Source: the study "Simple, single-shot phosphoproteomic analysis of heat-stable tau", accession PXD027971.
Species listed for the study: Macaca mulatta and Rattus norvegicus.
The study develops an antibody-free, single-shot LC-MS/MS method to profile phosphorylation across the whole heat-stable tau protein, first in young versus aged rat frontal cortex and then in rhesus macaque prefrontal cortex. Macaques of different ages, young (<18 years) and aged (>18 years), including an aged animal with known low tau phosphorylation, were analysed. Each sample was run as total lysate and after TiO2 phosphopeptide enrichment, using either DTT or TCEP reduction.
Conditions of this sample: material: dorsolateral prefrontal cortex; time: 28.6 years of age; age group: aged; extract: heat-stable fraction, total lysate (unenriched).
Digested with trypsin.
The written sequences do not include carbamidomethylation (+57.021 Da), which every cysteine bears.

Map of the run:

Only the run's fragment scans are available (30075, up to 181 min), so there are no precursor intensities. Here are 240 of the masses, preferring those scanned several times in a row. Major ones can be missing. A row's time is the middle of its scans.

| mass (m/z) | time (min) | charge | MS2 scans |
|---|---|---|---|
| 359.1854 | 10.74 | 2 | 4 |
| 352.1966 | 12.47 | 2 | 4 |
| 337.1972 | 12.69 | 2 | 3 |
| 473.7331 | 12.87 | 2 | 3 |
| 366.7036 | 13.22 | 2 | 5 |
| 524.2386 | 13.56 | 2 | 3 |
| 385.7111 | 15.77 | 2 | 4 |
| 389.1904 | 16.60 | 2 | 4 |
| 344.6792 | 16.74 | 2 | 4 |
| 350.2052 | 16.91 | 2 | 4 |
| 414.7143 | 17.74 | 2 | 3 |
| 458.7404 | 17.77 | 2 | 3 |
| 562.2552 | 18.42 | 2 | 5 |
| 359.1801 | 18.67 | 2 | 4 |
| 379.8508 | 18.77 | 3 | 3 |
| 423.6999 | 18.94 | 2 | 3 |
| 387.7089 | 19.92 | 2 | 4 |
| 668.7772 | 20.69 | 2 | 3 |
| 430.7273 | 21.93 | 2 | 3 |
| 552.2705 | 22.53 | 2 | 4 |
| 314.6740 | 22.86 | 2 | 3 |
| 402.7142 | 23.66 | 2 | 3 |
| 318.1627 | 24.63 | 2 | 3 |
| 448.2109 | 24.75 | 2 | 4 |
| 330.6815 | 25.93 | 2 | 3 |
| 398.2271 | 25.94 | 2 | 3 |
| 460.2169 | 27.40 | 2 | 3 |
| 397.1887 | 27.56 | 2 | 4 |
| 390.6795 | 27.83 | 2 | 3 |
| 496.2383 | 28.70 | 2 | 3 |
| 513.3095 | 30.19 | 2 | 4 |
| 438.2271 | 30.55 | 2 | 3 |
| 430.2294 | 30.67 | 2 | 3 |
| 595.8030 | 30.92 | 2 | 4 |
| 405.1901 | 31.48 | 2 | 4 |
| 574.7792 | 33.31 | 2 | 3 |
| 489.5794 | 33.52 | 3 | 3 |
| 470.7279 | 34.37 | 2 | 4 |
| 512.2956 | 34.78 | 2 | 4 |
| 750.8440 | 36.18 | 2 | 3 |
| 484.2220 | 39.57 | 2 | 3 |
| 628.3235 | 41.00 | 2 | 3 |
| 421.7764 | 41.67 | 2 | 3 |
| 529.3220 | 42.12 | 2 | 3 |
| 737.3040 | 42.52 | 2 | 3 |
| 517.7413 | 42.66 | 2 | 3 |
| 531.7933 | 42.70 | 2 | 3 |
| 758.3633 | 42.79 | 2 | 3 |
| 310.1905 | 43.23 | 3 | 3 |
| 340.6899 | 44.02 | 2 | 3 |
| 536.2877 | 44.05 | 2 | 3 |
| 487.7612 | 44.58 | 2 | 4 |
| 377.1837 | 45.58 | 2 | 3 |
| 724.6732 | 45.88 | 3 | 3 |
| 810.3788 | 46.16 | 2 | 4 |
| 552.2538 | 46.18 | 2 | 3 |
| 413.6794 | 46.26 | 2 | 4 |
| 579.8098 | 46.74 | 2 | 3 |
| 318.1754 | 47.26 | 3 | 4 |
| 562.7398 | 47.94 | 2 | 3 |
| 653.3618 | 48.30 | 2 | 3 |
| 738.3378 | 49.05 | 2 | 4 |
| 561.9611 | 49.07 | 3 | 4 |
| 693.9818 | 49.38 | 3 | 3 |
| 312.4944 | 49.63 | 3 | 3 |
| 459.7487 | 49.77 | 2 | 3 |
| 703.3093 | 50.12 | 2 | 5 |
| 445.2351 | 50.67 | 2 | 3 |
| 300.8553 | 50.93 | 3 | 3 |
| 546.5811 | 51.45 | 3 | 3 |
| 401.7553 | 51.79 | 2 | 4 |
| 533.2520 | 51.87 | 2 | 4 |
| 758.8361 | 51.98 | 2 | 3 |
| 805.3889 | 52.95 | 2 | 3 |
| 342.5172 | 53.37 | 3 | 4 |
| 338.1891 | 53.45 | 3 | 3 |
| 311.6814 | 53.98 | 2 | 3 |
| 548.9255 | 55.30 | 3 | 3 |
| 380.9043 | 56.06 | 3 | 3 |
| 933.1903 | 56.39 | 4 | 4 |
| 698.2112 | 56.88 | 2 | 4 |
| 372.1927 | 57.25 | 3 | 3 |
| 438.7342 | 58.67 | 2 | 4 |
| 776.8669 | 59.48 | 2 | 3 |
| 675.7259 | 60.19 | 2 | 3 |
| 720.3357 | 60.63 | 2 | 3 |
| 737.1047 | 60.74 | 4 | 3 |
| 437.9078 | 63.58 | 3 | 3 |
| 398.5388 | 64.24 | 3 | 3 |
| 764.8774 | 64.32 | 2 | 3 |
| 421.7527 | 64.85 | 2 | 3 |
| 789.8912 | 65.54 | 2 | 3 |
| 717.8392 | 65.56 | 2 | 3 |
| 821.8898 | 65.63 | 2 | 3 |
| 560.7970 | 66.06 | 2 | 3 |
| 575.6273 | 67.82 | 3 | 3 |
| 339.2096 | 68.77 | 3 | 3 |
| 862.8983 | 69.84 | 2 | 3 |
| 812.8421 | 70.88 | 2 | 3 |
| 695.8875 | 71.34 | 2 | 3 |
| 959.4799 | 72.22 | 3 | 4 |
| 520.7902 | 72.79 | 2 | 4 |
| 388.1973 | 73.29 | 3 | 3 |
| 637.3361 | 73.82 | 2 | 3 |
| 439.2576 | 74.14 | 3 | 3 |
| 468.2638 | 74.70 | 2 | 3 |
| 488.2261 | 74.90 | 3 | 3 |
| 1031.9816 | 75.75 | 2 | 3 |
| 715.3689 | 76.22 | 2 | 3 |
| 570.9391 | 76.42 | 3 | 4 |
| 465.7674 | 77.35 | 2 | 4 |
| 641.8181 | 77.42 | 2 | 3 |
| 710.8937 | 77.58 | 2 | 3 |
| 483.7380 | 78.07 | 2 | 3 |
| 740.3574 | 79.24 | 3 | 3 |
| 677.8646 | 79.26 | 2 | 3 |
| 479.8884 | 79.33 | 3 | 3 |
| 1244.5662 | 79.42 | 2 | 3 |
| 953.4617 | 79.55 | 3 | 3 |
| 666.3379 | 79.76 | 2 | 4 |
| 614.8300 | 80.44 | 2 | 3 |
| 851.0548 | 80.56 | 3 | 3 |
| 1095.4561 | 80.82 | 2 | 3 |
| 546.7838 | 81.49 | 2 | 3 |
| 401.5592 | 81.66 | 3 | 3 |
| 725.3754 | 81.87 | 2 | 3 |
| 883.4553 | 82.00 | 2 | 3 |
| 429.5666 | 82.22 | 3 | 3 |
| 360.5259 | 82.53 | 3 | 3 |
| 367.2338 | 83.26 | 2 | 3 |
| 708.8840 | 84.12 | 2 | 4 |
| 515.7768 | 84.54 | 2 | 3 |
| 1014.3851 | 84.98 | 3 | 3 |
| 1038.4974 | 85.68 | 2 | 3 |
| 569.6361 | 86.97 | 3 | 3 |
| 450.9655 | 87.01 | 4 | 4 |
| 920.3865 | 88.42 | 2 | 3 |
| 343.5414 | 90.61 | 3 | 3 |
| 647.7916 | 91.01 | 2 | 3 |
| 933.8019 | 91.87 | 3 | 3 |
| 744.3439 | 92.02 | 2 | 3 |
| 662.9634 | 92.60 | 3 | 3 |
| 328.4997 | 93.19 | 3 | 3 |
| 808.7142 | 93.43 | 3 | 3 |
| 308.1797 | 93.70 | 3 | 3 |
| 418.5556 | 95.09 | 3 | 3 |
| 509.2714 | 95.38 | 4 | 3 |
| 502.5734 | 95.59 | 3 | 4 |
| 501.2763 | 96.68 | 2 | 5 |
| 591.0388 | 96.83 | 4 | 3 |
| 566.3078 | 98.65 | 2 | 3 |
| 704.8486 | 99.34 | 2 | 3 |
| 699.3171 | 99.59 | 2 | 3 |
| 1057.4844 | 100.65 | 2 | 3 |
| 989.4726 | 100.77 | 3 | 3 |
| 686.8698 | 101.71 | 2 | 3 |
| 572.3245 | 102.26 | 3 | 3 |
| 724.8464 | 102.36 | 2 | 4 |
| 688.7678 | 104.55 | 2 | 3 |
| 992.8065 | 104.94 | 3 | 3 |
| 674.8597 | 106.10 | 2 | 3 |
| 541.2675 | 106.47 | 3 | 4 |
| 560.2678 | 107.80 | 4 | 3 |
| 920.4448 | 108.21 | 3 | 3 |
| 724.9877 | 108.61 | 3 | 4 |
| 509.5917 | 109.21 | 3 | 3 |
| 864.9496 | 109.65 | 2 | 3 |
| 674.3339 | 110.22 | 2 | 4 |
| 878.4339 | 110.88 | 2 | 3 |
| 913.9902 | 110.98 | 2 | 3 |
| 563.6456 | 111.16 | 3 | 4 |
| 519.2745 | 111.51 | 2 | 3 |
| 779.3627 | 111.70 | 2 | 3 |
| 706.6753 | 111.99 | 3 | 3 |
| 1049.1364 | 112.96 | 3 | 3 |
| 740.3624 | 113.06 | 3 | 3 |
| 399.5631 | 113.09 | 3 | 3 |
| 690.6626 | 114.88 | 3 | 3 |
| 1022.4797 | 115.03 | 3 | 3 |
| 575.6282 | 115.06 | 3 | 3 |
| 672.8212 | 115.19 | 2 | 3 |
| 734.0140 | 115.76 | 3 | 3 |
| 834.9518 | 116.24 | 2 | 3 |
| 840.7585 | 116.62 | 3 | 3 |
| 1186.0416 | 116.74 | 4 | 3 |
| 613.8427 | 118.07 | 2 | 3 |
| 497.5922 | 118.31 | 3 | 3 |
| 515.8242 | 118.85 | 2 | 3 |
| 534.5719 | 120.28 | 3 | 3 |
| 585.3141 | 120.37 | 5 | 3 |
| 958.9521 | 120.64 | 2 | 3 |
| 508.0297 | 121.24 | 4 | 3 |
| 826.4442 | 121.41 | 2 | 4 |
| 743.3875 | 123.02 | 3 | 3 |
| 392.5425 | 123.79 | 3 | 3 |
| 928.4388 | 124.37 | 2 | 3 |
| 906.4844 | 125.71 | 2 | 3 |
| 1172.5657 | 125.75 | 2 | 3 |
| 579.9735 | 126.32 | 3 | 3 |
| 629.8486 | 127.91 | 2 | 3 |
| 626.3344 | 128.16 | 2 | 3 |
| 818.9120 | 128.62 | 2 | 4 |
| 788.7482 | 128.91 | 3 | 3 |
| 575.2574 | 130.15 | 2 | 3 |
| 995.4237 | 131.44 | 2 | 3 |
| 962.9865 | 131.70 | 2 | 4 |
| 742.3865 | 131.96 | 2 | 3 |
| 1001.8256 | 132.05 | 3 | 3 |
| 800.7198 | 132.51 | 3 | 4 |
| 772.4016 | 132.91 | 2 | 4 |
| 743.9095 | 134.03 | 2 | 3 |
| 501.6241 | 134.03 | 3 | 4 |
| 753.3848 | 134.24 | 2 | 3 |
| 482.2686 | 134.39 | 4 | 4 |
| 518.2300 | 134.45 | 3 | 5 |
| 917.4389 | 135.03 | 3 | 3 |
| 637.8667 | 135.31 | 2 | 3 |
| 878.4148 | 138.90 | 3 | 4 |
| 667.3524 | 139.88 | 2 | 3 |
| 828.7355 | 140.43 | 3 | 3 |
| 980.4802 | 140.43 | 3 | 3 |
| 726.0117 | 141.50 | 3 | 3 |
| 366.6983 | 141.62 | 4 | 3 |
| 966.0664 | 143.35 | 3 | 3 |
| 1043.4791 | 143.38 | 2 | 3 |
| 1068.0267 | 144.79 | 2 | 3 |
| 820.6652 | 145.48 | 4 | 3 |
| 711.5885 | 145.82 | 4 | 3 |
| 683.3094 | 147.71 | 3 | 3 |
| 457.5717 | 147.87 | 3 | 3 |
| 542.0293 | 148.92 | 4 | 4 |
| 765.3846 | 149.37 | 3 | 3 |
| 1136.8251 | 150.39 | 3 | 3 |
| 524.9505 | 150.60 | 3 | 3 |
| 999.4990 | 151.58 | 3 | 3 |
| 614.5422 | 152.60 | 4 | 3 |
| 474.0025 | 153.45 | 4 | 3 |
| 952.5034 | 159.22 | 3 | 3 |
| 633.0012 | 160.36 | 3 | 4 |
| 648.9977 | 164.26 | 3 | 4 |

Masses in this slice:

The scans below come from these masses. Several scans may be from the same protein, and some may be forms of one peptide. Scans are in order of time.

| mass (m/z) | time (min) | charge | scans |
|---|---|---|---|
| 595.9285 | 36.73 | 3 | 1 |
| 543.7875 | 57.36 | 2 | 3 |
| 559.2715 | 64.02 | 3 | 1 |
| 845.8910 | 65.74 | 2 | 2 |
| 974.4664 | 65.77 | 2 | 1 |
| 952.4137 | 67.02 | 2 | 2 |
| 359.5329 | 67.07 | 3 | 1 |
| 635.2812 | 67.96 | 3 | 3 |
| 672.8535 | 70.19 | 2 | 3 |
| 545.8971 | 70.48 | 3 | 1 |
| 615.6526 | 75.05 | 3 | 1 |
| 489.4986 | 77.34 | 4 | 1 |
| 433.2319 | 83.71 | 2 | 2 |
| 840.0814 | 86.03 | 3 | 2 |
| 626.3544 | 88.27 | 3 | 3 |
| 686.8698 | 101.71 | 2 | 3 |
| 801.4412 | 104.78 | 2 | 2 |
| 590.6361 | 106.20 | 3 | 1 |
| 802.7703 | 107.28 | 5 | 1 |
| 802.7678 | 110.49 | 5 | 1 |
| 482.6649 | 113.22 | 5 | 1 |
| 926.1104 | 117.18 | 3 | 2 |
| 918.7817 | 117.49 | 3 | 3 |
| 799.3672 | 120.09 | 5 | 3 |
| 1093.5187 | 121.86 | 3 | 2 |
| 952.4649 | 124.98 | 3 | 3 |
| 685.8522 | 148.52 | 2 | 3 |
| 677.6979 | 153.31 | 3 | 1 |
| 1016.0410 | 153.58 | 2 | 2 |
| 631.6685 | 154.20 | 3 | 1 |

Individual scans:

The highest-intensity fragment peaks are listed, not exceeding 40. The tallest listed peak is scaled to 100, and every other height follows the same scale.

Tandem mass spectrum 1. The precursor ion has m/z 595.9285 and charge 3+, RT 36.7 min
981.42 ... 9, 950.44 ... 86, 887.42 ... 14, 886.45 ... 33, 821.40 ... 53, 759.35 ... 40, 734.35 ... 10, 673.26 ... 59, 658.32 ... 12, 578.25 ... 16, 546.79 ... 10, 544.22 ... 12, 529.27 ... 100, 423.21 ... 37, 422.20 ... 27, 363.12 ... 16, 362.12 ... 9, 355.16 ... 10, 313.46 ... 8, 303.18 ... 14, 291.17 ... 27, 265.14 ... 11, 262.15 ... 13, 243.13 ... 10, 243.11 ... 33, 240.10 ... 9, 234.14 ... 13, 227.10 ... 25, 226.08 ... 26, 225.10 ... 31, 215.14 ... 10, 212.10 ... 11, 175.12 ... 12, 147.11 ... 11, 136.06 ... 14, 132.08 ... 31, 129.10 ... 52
Possible identities:
- SHATM[Oxidation]EPEQTEPEQR, 0.99
From: Microtubule associated protein 1A (EGK_17426, G7MX09)
Assigned peaks: 175.12: y1, 225.10: b2, 265.14: y4^2+, 303.18: y2, 355.16: internal-PEQ, 529.27: y4, 544.22: b5, 658.32: y5, 673.26: b6, 759.35: y6, 887.42: y7

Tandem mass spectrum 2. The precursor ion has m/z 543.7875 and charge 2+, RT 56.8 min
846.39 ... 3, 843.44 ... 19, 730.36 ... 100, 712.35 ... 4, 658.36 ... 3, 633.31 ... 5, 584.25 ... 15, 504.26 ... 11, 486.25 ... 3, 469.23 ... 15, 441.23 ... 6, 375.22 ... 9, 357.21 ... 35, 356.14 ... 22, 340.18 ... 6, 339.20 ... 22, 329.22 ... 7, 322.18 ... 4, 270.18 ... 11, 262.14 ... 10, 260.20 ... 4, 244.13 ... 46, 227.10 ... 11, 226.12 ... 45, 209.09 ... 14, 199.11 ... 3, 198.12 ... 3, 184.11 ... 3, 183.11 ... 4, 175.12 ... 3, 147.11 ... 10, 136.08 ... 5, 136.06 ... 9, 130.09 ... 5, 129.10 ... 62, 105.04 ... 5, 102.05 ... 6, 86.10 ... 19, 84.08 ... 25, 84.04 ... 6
Possible identities:
- DKIPEEIDK, 0.99
From: Microtubule associated protein 1A (EGK_17426, G7MX09)
Assigned peaks: 84.04: imm E-H2O, 84.08: imm K-NH3, 86.10: imm L/I, 102.05: imm E, 129.10: y1-H2O, 130.09: y1-NH3, 147.11: y1, 226.12: b2-H2O, 227.10: b2-NH3, 244.13: b2, 262.14: y2, 329.22: a3, 339.20: b3-H2O, 340.18: b3-NH3, 356.14: internal-PEE, 357.21: b3, 375.22: y3, 469.23: internal-IPEE, 486.25: y4-H2O, 504.26: y4, 584.25: internal-PEEID, 633.31: y5, 712.35: b6, 730.36: y6, 843.44: y7

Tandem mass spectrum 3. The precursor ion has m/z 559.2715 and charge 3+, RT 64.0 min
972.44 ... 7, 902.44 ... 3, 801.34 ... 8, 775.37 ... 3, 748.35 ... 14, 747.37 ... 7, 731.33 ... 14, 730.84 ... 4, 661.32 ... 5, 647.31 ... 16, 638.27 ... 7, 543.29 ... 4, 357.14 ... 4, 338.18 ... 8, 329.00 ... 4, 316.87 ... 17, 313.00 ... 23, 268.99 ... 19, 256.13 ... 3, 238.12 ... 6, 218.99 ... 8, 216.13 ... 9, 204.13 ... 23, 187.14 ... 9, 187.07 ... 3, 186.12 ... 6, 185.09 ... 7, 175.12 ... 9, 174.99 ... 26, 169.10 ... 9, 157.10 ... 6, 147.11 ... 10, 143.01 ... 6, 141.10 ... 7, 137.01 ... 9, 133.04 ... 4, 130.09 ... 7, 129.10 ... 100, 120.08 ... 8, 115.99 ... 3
Possible identities:
- KSPASSFSHSTPSGNGK, 0.90
From: Microtubule associated protein 1A (EGK_17426, G7MX09)
Assigned peaks: 120.08: imm F, 129.10: y1-H2O, 130.09: y1-NH3, 147.11: y1, 157.10: b3^2+, 186.12: y2-H2O, 204.13: y2, 216.13: b2, 730.84: y15^2+, 747.37: y8

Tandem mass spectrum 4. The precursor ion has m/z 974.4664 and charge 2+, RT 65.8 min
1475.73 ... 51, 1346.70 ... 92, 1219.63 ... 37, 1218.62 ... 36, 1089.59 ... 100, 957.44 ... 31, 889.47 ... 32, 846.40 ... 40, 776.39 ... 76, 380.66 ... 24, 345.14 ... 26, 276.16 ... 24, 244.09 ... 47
Possible identities:
- DQTQEQESLLQEDKTR, 0.99
From: Microtubule associated protein 1A (EGK_17426, G7MX09)
Assigned peaks: 244.09: b2, 276.16: y2, 345.14: b3, 776.39: y6, 889.47: y7, 1089.59: y9, 1218.62: y10, 1219.63: y10 M+1, 1346.70: y11, 1475.73: y12

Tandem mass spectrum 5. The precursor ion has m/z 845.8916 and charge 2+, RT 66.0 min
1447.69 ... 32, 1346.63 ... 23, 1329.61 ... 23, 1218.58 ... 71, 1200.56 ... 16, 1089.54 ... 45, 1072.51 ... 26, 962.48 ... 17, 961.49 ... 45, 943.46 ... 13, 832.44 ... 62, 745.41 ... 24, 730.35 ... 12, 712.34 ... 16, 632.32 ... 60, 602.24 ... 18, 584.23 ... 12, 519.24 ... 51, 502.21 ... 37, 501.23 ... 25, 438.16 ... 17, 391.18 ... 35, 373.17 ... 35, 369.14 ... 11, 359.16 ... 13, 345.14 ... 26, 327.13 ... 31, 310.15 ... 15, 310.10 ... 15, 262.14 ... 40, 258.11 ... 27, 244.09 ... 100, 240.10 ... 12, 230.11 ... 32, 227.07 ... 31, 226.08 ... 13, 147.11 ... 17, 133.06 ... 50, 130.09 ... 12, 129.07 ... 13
Against scan 4, the neutral mass is about 257.15 Da lighter. Recurring here: scan 4's b2 and b3. Moved by the same mass: that scan's y6 to 519.24 (y4 here), y7 to 632.32 (y5 here), y9 to 832.44 (y7 here), y10 to 961.49 (y8 here), y11 to 1089.54 (y9 here).
Possible identities:
- DQTQEQESLLQEDK, 0.99
From: Microtubule associated protein 1A (EGK_17426, G7MX09)
Assigned peaks: 130.09: y1-NH3, 147.11: y1, 226.08: b2-H2O, 227.07: b2-NH3, 230.11: internal-QT, 240.10: internal-QE-H2O, 244.09: b2, 258.11: internal-QE, 262.14: y2, 327.13: b3-H2O, 345.14: b3, 359.16: internal-TQE, 373.17: y3-H2O, 391.18: y3, 501.23: y4-H2O, 502.21: y4-NH3, 519.24: y4, 584.23: b5-H2O, 602.24: b5, 632.32: y5, 745.41: y6, 832.44: y7, 961.49: y8, 1072.51: y9-NH3, 1089.54: y9, 1218.58: y10, 1329.61: y11-NH3, 1346.63: y11, 1447.69: y12

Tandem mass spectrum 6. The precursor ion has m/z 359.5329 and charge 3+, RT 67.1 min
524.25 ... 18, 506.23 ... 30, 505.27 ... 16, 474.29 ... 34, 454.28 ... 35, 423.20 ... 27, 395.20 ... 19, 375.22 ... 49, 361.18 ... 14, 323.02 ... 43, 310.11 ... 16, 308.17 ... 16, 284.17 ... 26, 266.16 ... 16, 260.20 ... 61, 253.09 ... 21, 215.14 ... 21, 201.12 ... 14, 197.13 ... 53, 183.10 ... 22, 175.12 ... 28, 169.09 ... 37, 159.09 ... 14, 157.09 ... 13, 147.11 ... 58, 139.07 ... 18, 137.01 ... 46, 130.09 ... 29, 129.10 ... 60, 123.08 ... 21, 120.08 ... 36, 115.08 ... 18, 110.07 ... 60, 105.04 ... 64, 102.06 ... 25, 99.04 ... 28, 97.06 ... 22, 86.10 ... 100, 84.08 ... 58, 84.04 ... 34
Possible identities:
- HDGITVAVHK, 0.99
From: Ragulator complex protein LAMTOR5 (LAMTOR5, F6V595)
Assigned peaks: 84.08: imm K-NH3, 86.10: imm L/I, 110.07: imm H, 129.10: y1-H2O, 130.09: y1-NH3, 147.11: y1, 253.09: b2, 266.16: y2-H2O, 284.17: y2, 308.17: internal-AVH, 310.11: b3, 395.20: a4, 423.20: b4, 454.28: y4, 506.23: b5-H2O, 524.25: b5

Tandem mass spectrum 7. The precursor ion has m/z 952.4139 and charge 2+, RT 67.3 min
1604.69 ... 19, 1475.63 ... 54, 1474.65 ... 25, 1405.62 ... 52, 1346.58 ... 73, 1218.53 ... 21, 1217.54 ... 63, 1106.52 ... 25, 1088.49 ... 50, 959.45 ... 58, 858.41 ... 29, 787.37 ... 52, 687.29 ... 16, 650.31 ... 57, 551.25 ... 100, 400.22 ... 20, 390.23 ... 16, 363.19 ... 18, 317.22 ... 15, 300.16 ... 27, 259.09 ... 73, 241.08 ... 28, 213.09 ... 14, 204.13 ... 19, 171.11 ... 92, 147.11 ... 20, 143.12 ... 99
Possible identities:
- AVEEEEEETAHVGMSEK, 0.99
From: Microtubule associated protein 1A (EGK_17426, G7MX09)
Assigned peaks: 143.12: a2, 147.11: y1, 171.11: b2, 241.08: internal-EE-H2O, 259.09: internal-EE, 300.16: b3, 363.19: y3, 551.25: y5, 650.31: y6, 687.29: b6, 787.37: y7, 858.41: y8, 959.45: y9, 1088.49: y10, 1217.54: y11, 1346.58: y12, 1475.63: y13, 1604.69: y14

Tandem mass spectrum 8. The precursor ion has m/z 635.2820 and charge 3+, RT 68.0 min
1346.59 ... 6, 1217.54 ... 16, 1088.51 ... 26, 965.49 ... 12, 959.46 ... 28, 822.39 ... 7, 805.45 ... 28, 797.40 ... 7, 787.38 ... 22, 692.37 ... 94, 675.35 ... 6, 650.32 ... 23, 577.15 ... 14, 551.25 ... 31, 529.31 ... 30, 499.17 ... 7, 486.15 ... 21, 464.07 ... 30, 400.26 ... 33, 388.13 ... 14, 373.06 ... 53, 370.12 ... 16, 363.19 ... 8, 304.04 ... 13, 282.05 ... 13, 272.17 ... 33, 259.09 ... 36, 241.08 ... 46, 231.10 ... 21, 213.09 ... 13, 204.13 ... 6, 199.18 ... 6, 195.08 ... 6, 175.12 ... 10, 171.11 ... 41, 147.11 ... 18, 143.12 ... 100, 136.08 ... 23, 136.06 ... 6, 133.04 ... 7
The same neutral mass as scan 7, at another charge. The peaks in common include scan 7's y3, y5, y6, y7, y9, y10, y11 and y12.
Possible identities:
- AVEEEEEETAHVGMSEK, 0.99
From: Microtubule associated protein 1A (EGK_17426, G7MX09)
Assigned peaks: 143.12: a2, 147.11: y1, 171.11: b2, 363.19: y3, 370.12: internal-EEE-H2O, 388.13: internal-EEE, 551.25: y5, 650.32: y6, 787.38: y7, 959.46: y9, 1088.51: y10, 1217.54: y11, 1346.59: y12

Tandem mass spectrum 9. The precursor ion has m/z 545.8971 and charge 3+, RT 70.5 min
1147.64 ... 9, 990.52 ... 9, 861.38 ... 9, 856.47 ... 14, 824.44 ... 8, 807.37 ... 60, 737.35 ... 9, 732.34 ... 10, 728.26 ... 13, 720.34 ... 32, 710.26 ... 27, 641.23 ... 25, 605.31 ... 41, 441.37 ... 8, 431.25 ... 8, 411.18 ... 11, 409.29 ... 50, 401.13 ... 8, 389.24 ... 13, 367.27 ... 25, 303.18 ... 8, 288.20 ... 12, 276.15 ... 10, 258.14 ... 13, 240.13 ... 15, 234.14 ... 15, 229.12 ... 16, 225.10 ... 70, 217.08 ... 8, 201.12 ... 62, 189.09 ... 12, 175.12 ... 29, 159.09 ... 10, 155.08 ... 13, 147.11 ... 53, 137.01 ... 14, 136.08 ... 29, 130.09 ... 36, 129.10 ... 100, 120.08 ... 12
Possible identities:
- SHWDDSTSDSELEK, 0.99
From: Microtubule associated protein 1A (EGK_17426, G7MX09)
Assigned peaks: 129.10: y1-H2O, 130.09: y1-NH3, 147.11: y1, 159.09: imm W, 189.09: internal-ST, 217.08: internal-SE, 225.10: b2, 258.14: y2-H2O, 276.15: y2, 389.24: y3, 411.18: b3, 605.31: y5, 641.23: b5, 710.26: b6-H2O, 720.34: y6, 728.26: b6, 807.37: y7

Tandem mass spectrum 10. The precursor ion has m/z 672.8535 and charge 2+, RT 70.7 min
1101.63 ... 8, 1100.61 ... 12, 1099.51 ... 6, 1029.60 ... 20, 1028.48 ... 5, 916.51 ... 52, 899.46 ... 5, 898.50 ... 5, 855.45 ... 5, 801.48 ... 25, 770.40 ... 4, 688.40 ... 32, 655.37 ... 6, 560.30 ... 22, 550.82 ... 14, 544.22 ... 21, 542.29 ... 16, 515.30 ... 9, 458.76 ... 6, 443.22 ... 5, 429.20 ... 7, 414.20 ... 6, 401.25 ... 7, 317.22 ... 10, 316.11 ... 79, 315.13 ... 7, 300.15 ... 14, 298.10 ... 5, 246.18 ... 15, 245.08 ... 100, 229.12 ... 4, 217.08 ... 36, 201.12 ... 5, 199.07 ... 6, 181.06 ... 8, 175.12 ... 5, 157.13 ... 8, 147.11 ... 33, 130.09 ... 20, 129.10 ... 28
Possible identities:
- DEALDIKNEAVK, 0.99
From: Microtubule associated protein 1A (EGK_17426, G7MX09)
Assigned peaks: 129.10: y1-H2O, 130.09: y1-NH3, 147.11: y1, 201.12: internal-LD-CO, 217.08: a2, 229.12: internal-LD, 245.08: b2, 246.18: y2, 298.10: b3-H2O, 300.15: internal-ALD, 315.13: internal-NEA, 316.11: b3, 317.22: y3, 401.25: y7^2+, 414.20: internal-NEAV, 429.20: b4, 443.22: internal-KNEA, 458.76: y8^2+, 515.30: y9^2+, 542.29: y5-H2O, 544.22: b5, 550.82: y10^2+, 560.30: y5, 688.40: y6, 801.48: y7, 898.50: y8-H2O, 916.51: y8, 1028.48: b9, 1029.60: y9

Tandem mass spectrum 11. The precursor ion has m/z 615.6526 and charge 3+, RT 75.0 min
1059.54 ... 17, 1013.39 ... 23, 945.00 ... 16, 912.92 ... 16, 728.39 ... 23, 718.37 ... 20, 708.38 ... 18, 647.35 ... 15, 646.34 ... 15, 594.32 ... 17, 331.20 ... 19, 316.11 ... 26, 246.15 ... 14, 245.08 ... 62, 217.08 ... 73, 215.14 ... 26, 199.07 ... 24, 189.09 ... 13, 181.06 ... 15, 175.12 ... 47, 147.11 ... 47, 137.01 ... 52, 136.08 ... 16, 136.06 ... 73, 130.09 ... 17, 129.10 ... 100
Possible identities:
- DEALDIKNEAVKQQDK selected as M+1, 0.90
From: Microtubule associated protein 1A (EGK_17426, G7MX09)
Assigned peaks: 129.10: y1-H2O, 130.09: y1-NH3, 147.11: y1, 217.08: a2, 245.08: b2, 316.11: b3, 594.32: y10^2+, 646.34: y5, 647.35: y5 M+1, 708.38: y12^2+, 728.39: y6-NH3, 1059.54: y9

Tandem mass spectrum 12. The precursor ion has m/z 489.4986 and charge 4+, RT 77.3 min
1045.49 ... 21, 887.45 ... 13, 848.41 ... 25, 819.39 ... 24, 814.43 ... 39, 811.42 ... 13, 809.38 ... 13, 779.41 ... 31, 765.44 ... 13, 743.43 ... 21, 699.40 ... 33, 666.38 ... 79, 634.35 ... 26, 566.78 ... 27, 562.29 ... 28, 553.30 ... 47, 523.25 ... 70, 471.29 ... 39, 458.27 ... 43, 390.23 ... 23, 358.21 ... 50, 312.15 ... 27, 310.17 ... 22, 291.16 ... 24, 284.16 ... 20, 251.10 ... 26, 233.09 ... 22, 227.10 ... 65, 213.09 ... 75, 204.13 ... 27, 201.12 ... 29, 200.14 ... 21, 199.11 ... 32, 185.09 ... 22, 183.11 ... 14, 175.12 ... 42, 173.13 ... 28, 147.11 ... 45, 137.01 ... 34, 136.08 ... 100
Possible identities:
- EKEVVPEVPEEQGSKDR, 0.90
From: Microtubule associated protein 1A (EGK_17426, G7MX09)
Assigned peaks: 175.12: y1, 185.09: b3-H2O^2+, 284.16: b5-H2O^2+, 523.25: y9^2+, 562.29: y5, 811.42: b7, 819.39: y7, 1045.49: y9

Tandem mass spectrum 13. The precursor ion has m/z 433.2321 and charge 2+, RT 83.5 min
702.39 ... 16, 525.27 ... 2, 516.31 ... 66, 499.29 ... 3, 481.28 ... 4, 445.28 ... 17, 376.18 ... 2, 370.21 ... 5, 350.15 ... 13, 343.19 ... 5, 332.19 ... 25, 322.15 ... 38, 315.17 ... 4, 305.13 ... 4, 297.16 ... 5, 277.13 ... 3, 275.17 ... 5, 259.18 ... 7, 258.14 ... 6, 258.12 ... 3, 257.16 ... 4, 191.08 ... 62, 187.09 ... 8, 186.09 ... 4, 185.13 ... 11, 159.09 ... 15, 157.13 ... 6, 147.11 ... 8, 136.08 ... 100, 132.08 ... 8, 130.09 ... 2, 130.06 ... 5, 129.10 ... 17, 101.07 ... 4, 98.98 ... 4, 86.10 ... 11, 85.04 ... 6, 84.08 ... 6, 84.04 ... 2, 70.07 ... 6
Possible identities:
- YWALGQK, 0.99
From: Microtubule associated protein 1A (EGK_17426, G7MX09)
Assigned peaks: 84.04: imm Q-NH3, 84.08: imm K-NH3, 86.10: imm L/I, 101.07: imm Q, 129.10: y1-H2O, 130.09: y1-NH3, 136.08: imm Y, 147.11: y1, 157.13: internal-AL-CO, 159.09: imm W, 185.13: internal-AL, 186.09: internal-GQ, 257.16: y2-H2O, 258.12: internal-WA, 258.14: y2-NH3, 275.17: y2, 315.17: y3-NH3, 322.15: a2, 332.19: y3, 343.19: y6-NH3^2+, 350.15: b2, 370.21: internal-ALGQ, 445.28: y4, 499.29: y5-NH3, 516.31: y5, 702.39: y6

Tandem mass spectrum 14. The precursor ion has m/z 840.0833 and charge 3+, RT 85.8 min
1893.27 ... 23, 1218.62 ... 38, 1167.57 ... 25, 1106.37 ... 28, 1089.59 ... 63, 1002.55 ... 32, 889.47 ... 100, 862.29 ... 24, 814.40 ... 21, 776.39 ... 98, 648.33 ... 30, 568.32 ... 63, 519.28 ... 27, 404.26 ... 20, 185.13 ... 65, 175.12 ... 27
Compared with scan 4, this peptide measures about 570.31 Da heavier. Recurring here: scan 4's y6, y7, y9 and y10.
Possible identities:
- ALEEKDQTQEQESLLQEDKTR, 0.99
From: Microtubule associated protein 1A (EGK_17426, G7MX09)
Assigned peaks: 175.12: y1, 185.13: b2, 404.26: y3, 519.28: y4, 648.33: y5, 776.39: y6, 889.47: y7, 1002.55: y8, 1089.59: y9, 1218.62: y10

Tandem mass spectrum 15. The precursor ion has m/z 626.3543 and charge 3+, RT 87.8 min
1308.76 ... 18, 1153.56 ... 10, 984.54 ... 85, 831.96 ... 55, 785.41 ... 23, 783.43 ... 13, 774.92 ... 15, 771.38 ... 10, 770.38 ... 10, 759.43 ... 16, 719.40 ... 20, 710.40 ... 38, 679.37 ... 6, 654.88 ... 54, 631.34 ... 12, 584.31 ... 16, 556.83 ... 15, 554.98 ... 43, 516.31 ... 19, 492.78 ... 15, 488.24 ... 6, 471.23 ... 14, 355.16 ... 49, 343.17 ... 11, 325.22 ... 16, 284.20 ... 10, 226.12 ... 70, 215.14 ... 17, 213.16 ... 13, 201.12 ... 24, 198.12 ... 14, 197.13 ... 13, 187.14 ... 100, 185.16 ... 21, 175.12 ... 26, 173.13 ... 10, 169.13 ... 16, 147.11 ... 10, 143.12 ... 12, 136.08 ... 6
Possible identities:
- TLPQEPVKPQKDEVLR, 0.99
From: Microtubule associated protein 1A (EGK_17426, G7MX09)
Assigned peaks: 175.12: y1, 185.16: internal-VL-CO, 187.14: a2, 197.13: b2-H2O, 198.12: internal-PQ-CO, 213.16: internal-VL, 215.14: b2, 226.12: internal-PQ, 284.20: a3, 325.22: internal-PVK, 355.16: internal-PQE, 492.78: y8^2+, 516.31: y4, 554.98: y14^3+, 556.83: y9^2+, 631.34: y5, 654.88: y11^2+, 679.37: internal-PQEPVK, 710.40: y12-H2O^2+, 719.40: y12^2+, 759.43: y6, 774.92: y13-NH3^2+, 783.43: y13^2+, 831.96: y14^2+, 984.54: y8, 1308.76: y11

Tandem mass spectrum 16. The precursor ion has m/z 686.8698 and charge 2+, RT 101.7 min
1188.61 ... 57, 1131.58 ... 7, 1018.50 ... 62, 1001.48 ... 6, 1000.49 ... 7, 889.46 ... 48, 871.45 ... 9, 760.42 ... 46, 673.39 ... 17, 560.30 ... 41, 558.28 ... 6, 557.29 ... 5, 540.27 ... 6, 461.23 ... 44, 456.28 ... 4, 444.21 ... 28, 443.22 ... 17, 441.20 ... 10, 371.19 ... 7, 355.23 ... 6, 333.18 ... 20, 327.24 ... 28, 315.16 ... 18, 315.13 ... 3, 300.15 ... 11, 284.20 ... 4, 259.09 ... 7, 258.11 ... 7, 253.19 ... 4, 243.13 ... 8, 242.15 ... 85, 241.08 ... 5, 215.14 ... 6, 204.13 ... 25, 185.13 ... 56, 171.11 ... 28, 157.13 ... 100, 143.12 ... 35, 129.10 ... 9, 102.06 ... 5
Possible identities:
- ALGLEESLVQEGK, 0.99
From: Microtubule associated protein 1A (EGK_17426, G7MX09)
Assigned peaks: 102.06: imm E, 129.10: y1-H2O, 143.12: internal-LG-CO, 157.13: a2, 171.11: internal-LG, 185.13: b2, 204.13: y2, 215.14: internal-LE-CO, 241.08: internal-EE-H2O, 242.15: b3, 243.13: internal-LE, 258.11: internal-QE, 259.09: internal-EE, 284.20: internal-LGL, 300.15: internal-GLE, 315.13: internal-QEG, 315.16: y3-H2O, 327.24: a4, 333.18: y3, 355.23: b4, 443.22: y4-H2O, 444.21: y4-NH3, 461.23: y4, 557.29: y10-H2O^2+, 560.30: y5, 673.39: y6, 760.42: y7, 871.45: y8-H2O, 889.46: y8, 1000.49: y9-H2O, 1001.48: y9-NH3, 1018.50: y9, 1131.58: y10, 1188.61: y11

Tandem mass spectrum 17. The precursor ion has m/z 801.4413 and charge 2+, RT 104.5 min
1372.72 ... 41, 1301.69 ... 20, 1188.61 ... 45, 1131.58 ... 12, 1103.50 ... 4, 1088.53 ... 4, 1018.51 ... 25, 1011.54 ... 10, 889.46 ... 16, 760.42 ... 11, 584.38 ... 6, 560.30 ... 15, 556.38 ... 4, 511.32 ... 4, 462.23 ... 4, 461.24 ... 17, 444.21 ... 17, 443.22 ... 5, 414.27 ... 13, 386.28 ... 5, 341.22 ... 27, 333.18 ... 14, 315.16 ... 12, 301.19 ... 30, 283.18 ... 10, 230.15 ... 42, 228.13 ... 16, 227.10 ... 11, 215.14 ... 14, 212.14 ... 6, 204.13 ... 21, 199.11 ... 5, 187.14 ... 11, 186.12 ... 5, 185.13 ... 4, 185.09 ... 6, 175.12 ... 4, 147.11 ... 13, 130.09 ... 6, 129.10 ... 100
Against scan 16, this peptide measures about 229.14 Da heavier. The peaks in common include that scan's y3, y4, y5, y7, y8, y9, y10 and y11. Shifted by that mass: scan 16's b2 to 414.27 (b4 here), b4 to 584.38 (b6 here).
Possible identities:
- TKALGLEESLVQEGK, 0.99
From: Microtubule associated protein 1A (EGK_17426, G7MX09)
Assigned peaks: 129.10: y1-H2O, 130.09: y1-NH3, 147.11: y1, 185.13: internal-AL, 186.12: y2-H2O, 204.13: y2, 212.14: b2-H2O, 228.13: internal-VQ, 230.15: b2, 283.18: b3-H2O, 301.19: b3, 315.16: y3-H2O, 333.18: y3, 341.22: internal-LVQ, 386.28: a4, 414.27: b4, 443.22: y4-H2O, 444.21: y4-NH3, 461.24: y4, 560.30: y5, 584.38: b6, 760.42: y7, 889.46: y8, 1018.51: y9, 1131.58: y10, 1188.61: y11, 1301.69: y12, 1372.72: y13

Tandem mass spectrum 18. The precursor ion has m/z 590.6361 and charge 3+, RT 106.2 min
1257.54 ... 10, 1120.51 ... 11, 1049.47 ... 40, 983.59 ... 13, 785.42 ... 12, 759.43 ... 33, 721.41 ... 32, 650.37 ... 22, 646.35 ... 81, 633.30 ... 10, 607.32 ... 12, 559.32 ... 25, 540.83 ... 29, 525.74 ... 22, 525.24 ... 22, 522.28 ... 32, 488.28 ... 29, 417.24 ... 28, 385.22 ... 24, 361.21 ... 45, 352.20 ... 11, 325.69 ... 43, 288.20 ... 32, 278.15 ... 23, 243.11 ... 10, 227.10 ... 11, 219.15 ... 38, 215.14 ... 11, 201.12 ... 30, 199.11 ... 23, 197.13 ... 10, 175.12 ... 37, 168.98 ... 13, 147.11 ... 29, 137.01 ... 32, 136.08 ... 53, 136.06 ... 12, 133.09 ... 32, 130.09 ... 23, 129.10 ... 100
Possible identities:
- RVEHKAPEDTVTEMK, 0.99
From: Microtubule associated protein 1A (EGK_17426, G7MX09)
Assigned peaks: 129.10: y1-H2O, 130.09: y1-NH3, 147.11: y1, 278.15: y2, 325.69: b5^2+, 352.20: b6-H2O^2+, 361.21: b6^2+, 385.22: b3, 522.28: b4, 525.24: y9^2+, 525.74: y9^2+ M+1, 650.37: b5, 721.41: b6, 1049.47: y9, 1120.51: y10

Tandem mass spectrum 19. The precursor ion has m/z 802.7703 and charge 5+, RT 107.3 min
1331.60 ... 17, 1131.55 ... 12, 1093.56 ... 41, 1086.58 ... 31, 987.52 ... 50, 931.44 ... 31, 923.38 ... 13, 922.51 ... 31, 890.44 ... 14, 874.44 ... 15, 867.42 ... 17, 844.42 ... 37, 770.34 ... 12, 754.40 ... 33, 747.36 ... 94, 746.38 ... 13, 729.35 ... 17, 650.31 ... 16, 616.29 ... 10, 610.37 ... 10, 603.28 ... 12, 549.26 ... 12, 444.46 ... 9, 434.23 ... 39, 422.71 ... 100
Possible identities:
- EETGHLMQAEDTSHHAAPM[Oxidation]SVPEPHAATVSPPTDGTTR selected as M+1, 0.30
- EETGHLM[Oxidation]QAEDTSHHAAPMSVPEPHAATVSPPTDGTTR selected as M+1, 0.15
- EETGHLMQAEDTSHHAAP[Oxidation]MSVPEPHAATVSPPTDGTTR selected as M+1, 0.05
Same sequence; the site is what is uncertain.
From: Microtubule associated protein 1A (EGK_17426, G7MX09), if the peptide is right
Assigned peaks, assuming the first: 422.71: y8^2+, 434.23: y4, 549.26: y5, 603.28: internal-PEPHAA, 650.31: y6, 729.35: y7-H2O, 747.36: y7, 844.42: y8, 867.42: y17^2+, 931.44: y9, 1131.55: y11

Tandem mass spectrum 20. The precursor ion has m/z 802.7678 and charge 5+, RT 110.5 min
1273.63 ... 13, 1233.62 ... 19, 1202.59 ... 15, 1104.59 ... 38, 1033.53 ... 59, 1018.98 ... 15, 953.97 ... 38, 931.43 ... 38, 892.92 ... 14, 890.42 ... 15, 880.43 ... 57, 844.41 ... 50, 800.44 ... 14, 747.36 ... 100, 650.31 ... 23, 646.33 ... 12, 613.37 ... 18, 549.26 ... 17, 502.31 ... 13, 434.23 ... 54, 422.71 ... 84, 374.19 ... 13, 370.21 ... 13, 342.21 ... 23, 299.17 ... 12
Possible identities:
- EETGHLM[Oxidation]QAEDTSHHAAPMSVPEPHAATVSPPTDGTTR selected as M+1, 0.30
- EETGHLMQAEDTSHHAAPM[Oxidation]SVPEPHAATVSPPTDGTTR selected as M+1, 0.15
Same sequence; the site is what is uncertain.
From: Microtubule associated protein 1A (EGK_17426, G7MX09), if the peptide is right
Assigned peaks, assuming the first: 374.19: y7^2+, 422.71: y8^2+, 434.23: y4, 549.26: y5, 650.31: y6, 747.36: y7, 844.41: y8, 931.43: y9, 1202.59: y12, 1273.63: y13

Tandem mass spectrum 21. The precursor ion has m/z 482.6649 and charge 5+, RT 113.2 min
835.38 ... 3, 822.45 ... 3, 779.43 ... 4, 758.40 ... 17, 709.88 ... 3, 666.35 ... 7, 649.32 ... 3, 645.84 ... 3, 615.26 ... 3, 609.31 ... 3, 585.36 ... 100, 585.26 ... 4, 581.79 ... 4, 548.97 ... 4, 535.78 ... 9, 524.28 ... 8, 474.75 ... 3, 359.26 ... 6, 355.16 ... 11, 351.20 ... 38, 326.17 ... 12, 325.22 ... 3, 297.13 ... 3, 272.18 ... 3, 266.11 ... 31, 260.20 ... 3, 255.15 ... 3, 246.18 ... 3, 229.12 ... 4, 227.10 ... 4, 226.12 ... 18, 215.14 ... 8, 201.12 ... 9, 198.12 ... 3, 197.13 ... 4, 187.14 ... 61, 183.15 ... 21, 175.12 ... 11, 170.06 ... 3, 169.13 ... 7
Possible identities:
- TLPQEPVKPQKDEVLRYPDR selected as M+1, 0.90
From: Microtubule associated protein 1A (EGK_17426, G7MX09)
Assigned peaks: 175.12: y1, 187.14: a2, 197.13: b2-H2O, 215.14: b2, 325.22: internal-PVK, 326.17: internal-EPV, 355.16: internal-PQE, 524.28: y8^2+, 581.79: y9^2+, 645.84: y10^2+, 649.32: b6-NH3, 666.35: b6, 709.88: y11^2+, 758.40: y12^2+, 822.45: y13^2+

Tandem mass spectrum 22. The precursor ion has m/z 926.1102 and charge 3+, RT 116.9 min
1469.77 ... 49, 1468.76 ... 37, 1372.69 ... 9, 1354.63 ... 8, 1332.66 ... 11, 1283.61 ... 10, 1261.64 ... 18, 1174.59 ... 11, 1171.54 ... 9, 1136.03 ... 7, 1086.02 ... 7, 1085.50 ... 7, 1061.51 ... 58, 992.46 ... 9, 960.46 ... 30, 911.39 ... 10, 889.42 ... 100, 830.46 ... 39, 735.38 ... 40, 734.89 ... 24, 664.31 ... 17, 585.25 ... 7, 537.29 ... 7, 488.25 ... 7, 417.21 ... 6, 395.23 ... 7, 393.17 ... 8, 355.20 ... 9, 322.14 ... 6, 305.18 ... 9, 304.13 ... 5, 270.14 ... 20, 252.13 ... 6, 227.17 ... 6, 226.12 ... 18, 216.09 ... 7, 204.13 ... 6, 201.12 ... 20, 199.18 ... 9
Possible identities:
- LSSFATSVAEDQSVASLTAPQTEETGK with a sodium ion in place of a proton (+21.982 Da) (unlocalised), 0.90
From: Microtubule associated protein 1A (EGK_17426, G7MX09)
Assigned peaks: 201.12: b2, 204.13: y2, 216.09: internal-QS, 226.12: internal-PQ, 270.14: b3-H2O, 304.13: internal-SSF-H2O, 305.18: y3, 322.14: internal-SSF, 393.17: internal-SSFA, 417.21: b4-H2O, 488.25: b5-H2O, 664.31: y6, 889.42: y8, 960.46: y9, 992.46: y19^2+, 1061.51: y10, 1085.50: y21^2+, 1136.03: y22^2+, 1171.54: y23^2+, 1174.59: y11, 1261.64: y12, 1332.66: y13

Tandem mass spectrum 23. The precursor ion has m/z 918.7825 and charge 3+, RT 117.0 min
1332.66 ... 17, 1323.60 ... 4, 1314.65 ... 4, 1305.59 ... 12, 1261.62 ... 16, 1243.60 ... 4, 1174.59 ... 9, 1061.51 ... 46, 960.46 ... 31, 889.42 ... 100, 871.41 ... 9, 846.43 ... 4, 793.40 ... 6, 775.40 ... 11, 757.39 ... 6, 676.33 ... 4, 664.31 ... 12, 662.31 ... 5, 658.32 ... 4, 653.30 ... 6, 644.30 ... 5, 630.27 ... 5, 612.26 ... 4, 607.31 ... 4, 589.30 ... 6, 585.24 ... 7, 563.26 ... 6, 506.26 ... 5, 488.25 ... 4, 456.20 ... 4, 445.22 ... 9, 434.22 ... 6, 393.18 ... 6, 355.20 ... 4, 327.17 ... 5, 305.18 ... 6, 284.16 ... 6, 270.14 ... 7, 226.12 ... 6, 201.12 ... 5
Relative to scan 22, the neutral mass is about 21.98 Da lighter. Shared peaks include scan 22's y3, y6, y8, y9, y10, y11, y12 and y13.
Possible identities:
- LSSFATSVAEDQSVASLTAPQTEETGK, 0.99
From: Microtubule associated protein 1A (EGK_17426, G7MX09)
Assigned peaks: 201.12: b2, 226.12: internal-PQ, 270.14: b3-H2O, 305.18: y3, 327.17: internal-PQT, 393.18: internal-SSFA, 434.22: y4, 445.22: y8^2+, 456.20: internal-PQTE, 488.25: b5-H2O, 506.26: b5, 563.26: y5, 589.30: b6-H2O, 607.31: b6, 658.32: y13-NH3^2+, 664.31: y6, 676.33: b7-H2O, 775.40: b8-H2O, 793.40: b8, 846.43: b9-H2O, 871.41: y8-H2O, 889.42: y8, 960.46: y9, 1061.51: y10, 1174.59: y11, 1261.62: y12, 1305.59: b13-H2O, 1314.65: y13-H2O, 1323.60: b13, 1332.66: y13

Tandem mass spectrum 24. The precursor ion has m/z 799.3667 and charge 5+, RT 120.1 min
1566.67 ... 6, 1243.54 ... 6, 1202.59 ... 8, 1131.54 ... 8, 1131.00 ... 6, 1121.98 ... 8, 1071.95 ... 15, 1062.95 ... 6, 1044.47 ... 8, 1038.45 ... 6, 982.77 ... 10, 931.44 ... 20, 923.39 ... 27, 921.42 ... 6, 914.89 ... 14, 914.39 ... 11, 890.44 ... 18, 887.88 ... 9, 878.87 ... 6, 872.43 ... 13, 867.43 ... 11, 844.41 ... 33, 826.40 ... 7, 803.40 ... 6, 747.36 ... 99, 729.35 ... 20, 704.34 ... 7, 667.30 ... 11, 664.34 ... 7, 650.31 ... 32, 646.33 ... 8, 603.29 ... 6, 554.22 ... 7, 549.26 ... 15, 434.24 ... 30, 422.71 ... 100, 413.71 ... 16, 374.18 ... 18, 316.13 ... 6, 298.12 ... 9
Possible identities:
- EETGHLMQAEDTSHHAAPMSVPEPHAATVSPPTDGTTR, 0.90
From: Microtubule associated protein 1A (EGK_17426, G7MX09)
Assigned peaks: 298.12: internal-PMS-H2O, 316.13: internal-PMS, 374.18: y7^2+, 413.71: y8-H2O^2+, 422.71: y8^2+, 434.24: y4, 549.26: y5, 554.22: b5, 603.29: internal-PEPHAA, 650.31: y6, 667.30: b6, 729.35: y7-H2O, 747.36: y7, 826.40: y8-H2O, 844.41: y8, 867.43: y17^2+, 878.87: b16-H2O^2+, 887.88: b16^2+, 914.39: b17-H2O^2+, 914.89: b17-NH3^2+, 923.39: b17^2+, 931.44: y9, 1071.95: b20-H2O^2+, 1121.98: b21-NH3^2+, 1202.59: y12, 1243.54: b23^2+

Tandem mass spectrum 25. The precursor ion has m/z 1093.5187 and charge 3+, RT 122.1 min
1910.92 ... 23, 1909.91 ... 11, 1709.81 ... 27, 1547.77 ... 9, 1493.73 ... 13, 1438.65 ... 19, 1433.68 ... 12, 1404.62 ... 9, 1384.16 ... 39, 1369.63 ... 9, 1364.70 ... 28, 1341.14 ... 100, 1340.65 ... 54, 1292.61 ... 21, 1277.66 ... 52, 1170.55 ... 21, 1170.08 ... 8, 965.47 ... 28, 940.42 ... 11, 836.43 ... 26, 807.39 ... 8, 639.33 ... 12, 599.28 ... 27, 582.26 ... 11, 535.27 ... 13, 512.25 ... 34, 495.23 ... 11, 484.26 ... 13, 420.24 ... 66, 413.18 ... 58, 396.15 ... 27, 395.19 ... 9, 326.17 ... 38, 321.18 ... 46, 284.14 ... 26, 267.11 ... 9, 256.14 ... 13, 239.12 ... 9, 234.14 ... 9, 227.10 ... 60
Possible identities:
- WPEVSPEDTQSLSLSEESPSKETSLDVSSK, 0.99
From: Microtubule associated protein 1A (EGK_17426, G7MX09)
Assigned peaks: 227.10: internal-PE, 234.14: y2, 256.14: a2, 284.14: b2, 321.18: y3, 326.17: internal-PEV, 413.18: b3, 420.24: y4, 484.26: a4, 512.25: b4, 535.27: y5, 599.28: b5, 639.33: y12^2+, 836.43: y8, 965.47: y9, 1170.08: y22^2+, 1277.66: y12, 1340.65: y25^2+, 1341.14: y25^2+ M+1, 1364.70: y13, 1369.63: b12, 1384.16: y26^2+, 1433.68: y27^2+, 1438.65: b13-H2O, 1493.73: y14, 1709.81: y16, 1909.91: y18, 1910.92: y18 M+1

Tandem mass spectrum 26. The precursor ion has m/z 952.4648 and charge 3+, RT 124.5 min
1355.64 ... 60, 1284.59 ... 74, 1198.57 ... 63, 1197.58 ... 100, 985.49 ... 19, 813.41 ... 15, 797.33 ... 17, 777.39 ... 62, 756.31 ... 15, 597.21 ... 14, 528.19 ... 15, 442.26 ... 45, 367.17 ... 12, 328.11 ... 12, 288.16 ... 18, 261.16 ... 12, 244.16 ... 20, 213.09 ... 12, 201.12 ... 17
Possible identities:
- SLSPDDAESLSVLSVASPDTANQEPTPK, 0.90
From: Microtubule associated protein 1A (EGK_17426, G7MX09)
Assigned peaks: 201.12: b2, 213.09: internal-PD, 244.16: y2, 288.16: b3, 328.11: internal-PDD, 442.26: y4, 528.19: internal-PDDAE, 797.33: b8-H2O, 813.41: y7, 985.49: y9, 1197.58: y11, 1284.59: y12, 1355.64: y13

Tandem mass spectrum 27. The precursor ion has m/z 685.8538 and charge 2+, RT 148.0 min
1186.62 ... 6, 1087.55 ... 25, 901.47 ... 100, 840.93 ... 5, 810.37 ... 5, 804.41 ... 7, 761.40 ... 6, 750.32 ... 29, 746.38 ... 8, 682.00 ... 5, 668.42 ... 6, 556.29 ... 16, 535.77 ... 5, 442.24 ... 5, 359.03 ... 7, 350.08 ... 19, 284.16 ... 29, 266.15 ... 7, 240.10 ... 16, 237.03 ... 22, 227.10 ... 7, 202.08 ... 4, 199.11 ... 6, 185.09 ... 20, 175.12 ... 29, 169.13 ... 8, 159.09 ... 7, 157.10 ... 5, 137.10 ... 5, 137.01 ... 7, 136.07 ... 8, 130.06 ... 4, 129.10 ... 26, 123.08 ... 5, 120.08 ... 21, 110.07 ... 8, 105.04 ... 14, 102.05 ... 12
Possible identities:
- SPVWPTFPFHR, 0.99
From: Cold shock domain containing C2 (CSDC2, G7N3Z2)
Assigned peaks: 110.07: imm H, 120.08: imm F, 157.10: a2, 159.09: imm W, 175.12: y1, 185.09: b2, 199.11: internal-PT, 266.15: b3-H2O, 284.16: b3, 535.77: y8-NH3^2+, 556.29: y4, 804.41: y6, 901.47: y7, 1087.55: y8, 1186.62: y9

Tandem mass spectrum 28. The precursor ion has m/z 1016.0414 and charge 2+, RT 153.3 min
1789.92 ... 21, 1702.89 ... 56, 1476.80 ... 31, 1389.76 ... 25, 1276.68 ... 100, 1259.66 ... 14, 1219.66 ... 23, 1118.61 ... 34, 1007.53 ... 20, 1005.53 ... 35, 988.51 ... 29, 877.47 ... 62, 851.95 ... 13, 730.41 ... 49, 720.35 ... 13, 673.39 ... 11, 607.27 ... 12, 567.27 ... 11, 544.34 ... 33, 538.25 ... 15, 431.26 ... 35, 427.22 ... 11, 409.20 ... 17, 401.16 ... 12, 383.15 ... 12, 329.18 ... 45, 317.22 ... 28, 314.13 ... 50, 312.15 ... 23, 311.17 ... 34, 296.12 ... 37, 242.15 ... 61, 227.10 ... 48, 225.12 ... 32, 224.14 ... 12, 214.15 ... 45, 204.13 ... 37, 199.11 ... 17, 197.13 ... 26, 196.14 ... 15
Possible identities:
- QLSPESLGTLQFGELNLGK, 0.99
From: Microtubule associated protein 1A (EGK_17426, G7MX09)
Assigned peaks: 199.11: internal-PE-CO, 204.13: y2, 214.15: a2, 224.14: b2-H2O, 225.12: b2-NH3, 227.10: internal-PE, 242.15: b2, 296.12: internal-SPE-H2O, 311.17: b3-H2O, 312.15: b3-NH3, 314.13: internal-SPE, 317.22: y3, 329.18: b3, 401.16: internal-SPES, 409.20: b4-NH3, 427.22: internal-LSPE, 431.26: y4, 538.25: b5-NH3, 544.34: y5, 673.39: y6, 730.41: y7, 851.95: y16^2+, 877.47: y8, 988.51: y9-NH3, 1005.53: y9, 1007.53: parent-NH3^2+, 1118.61: y10, 1219.66: y11, 1259.66: y12-NH3, 1276.68: y12, 1389.76: y13, 1476.80: y14, 1702.89: y16, 1789.92: y17

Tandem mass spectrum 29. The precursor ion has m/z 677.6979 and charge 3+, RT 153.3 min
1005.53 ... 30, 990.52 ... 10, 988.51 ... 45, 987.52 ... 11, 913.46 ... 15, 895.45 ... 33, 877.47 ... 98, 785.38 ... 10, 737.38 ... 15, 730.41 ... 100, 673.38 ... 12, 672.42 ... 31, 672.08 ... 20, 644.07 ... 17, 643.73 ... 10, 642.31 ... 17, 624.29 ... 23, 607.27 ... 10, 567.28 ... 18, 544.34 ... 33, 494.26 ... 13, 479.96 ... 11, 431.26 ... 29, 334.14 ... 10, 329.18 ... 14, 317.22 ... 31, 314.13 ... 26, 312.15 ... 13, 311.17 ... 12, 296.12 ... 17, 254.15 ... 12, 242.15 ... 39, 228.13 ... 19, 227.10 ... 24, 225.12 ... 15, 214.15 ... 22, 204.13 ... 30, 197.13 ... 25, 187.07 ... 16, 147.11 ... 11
Same neutral mass as scan 28, in a different charge state and at about the same time. Shared peaks include that scan's y2, y3, y4, y5, y6, y7, y8 and y9.
Possible identities:
- QLSPESLGTLQFGELNLGK, 0.99
From: Microtubule associated protein 1A (EGK_17426, G7MX09)
Assigned peaks: 147.11: y1, 187.07: internal-GE, 204.13: y2, 214.15: a2, 225.12: b2-NH3, 227.10: internal-PE, 228.13: internal-LN, 242.15: b2, 296.12: internal-SPE-H2O, 311.17: b3-H2O, 312.15: b3-NH3, 314.13: internal-SPE, 317.22: y3, 329.18: b3, 334.14: internal-FGE, 431.26: y4, 494.26: y9-H2O^2+, 544.34: y5, 624.29: b6-H2O, 642.31: b6, 673.38: y6, 730.41: y7, 737.38: b7-H2O, 877.47: y8, 895.45: b9-H2O, 913.46: b9, 987.52: y9-H2O, 988.51: y9-NH3, 1005.53: y9

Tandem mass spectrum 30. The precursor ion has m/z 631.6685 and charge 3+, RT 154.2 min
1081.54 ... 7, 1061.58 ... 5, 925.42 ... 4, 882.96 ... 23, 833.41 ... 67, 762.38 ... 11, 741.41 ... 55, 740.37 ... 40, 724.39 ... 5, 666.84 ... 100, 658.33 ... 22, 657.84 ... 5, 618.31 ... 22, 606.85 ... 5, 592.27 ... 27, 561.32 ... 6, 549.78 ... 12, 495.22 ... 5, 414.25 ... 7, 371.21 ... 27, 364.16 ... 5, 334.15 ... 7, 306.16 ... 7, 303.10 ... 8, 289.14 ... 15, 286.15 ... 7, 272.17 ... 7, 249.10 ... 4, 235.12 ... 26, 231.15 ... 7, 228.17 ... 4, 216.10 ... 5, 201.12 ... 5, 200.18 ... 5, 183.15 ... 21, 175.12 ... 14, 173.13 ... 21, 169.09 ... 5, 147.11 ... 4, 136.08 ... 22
Possible identities:
- KVWFPHELDGQGARPR, 0.99
From: Microtubule associated protein 1A (EGK_17426, G7MX09)
Assigned peaks: 175.12: y1, 200.18: a2, 228.17: b2, 235.12: internal-PH, 272.17: y2, 286.15: internal-VW, 306.16: internal-WF-CO, 334.15: internal-WF, 364.16: internal-PHE, 371.21: y7^2+, 414.25: b3, 549.78: y10^2+, 561.32: b4, 592.27: internal-PHELD, 618.31: y11^2+, 658.33: y12-NH3^2+, 666.84: y12^2+, 724.39: y7-NH3, 740.37: y13^2+, 741.41: y7, 833.41: y14^2+, 1081.54: y10-NH3

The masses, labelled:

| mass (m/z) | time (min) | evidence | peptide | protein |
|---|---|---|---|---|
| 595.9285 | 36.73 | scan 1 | SHATM[Oxidation]EPEQTEPEQR | Microtubule associated protein 1A (G7MX09) |
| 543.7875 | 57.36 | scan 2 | DKIPEEIDK | Microtubule associated protein 1A (G7MX09) |
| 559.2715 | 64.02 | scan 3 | KSPASSFSHSTPSGNGK | Microtubule associated protein 1A (G7MX09) |
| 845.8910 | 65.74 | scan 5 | DQTQEQESLLQEDK | Microtubule associated protein 1A (G7MX09) |
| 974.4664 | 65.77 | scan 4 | DQTQEQESLLQEDKTR | Microtubule associated protein 1A (G7MX09) |
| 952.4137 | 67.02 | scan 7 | AVEEEEEETAHVGMSEK | Microtubule associated protein 1A (G7MX09) |
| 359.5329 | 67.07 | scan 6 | HDGITVAVHK | LAMTOR5 |
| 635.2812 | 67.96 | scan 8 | AVEEEEEETAHVGMSEK | Microtubule associated protein 1A (G7MX09) |
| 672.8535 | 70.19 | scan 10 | DEALDIKNEAVK | Microtubule associated protein 1A (G7MX09) |
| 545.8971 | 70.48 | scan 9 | SHWDDSTSDSELEK | Microtubule associated protein 1A (G7MX09) |
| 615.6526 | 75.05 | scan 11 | DEALDIKNEAVKQQDK selected as M+1 | Microtubule associated protein 1A (G7MX09) |
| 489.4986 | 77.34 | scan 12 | EKEVVPEVPEEQGSKDR | Microtubule associated protein 1A (G7MX09) |
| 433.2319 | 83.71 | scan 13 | YWALGQK | Microtubule associated protein 1A (G7MX09) |
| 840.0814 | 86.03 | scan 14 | ALEEKDQTQEQESLLQEDKTR | Microtubule associated protein 1A (G7MX09) |
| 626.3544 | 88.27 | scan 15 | TLPQEPVKPQKDEVLR | Microtubule associated protein 1A (G7MX09) |
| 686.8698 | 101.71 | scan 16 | ALGLEESLVQEGK | Microtubule associated protein 1A (G7MX09) |
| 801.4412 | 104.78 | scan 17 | TKALGLEESLVQEGK | Microtubule associated protein 1A (G7MX09) |
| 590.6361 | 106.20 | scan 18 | RVEHKAPEDTVTEMK | Microtubule associated protein 1A (G7MX09) |
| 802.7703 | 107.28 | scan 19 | EETGHLMQAEDTSHHAAPM[Oxidation]SVPEPHAATVSPPTDGTTR selected as M+1 (only a guess) | Microtubule associated protein 1A (G7MX09), if the peptide is right |
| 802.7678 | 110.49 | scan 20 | EETGHLM[Oxidation]QAEDTSHHAAPMSVPEPHAATVSPPTDGTTR selected as M+1 (only a guess) | Microtubule associated protein 1A (G7MX09), if the peptide is right |
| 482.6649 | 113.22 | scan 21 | TLPQEPVKPQKDEVLRYPDR selected as M+1 | Microtubule associated protein 1A (G7MX09) |
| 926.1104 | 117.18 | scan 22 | LSSFATSVAEDQSVASLTAPQTEETGK with a sodium ion in place of a proton (+21.982 Da) (unlocalised) | Microtubule associated protein 1A (G7MX09) |
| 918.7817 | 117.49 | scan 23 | LSSFATSVAEDQSVASLTAPQTEETGK | Microtubule associated protein 1A (G7MX09) |
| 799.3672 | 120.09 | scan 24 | EETGHLMQAEDTSHHAAPMSVPEPHAATVSPPTDGTTR | Microtubule associated protein 1A (G7MX09) |
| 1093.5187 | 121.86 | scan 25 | WPEVSPEDTQSLSLSEESPSKETSLDVSSK | Microtubule associated protein 1A (G7MX09) |
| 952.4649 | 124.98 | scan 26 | SLSPDDAESLSVLSVASPDTANQEPTPK | Microtubule associated protein 1A (G7MX09) |
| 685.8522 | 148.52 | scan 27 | SPVWPTFPFHR | CSDC2 |
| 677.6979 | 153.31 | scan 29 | QLSPESLGTLQFGELNLGK | Microtubule associated protein 1A (G7MX09) |
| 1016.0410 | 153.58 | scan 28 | QLSPESLGTLQFGELNLGK | Microtubule associated protein 1A (G7MX09) |
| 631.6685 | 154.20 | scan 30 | KVWFPHELDGQGARPR | Microtubule associated protein 1A (G7MX09) |

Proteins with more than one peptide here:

- Scans 1, 2, 3, 4, 5, 7, 8, 9, 10, 11, 12, 13, 14, 15, 16, 17, 18, 21, 22, 23, 24, 25, 26, 28, 29 and 30: 23 peptides of Microtubule associated protein 1A (EGK_17426, G7MX09). These scans cover residues 830-846, 1076-1102, 1175-1191, 1362-1409, 1424-1510, 1525-1541, 1630-1645, 1770-1778, 1786-1800, 1836-1842, 1852-1872, 1899-1913, 1986-2001, 2221-2235 and 2380-2393 of its 2992 residues. Scans 19 and 20 may belong here too.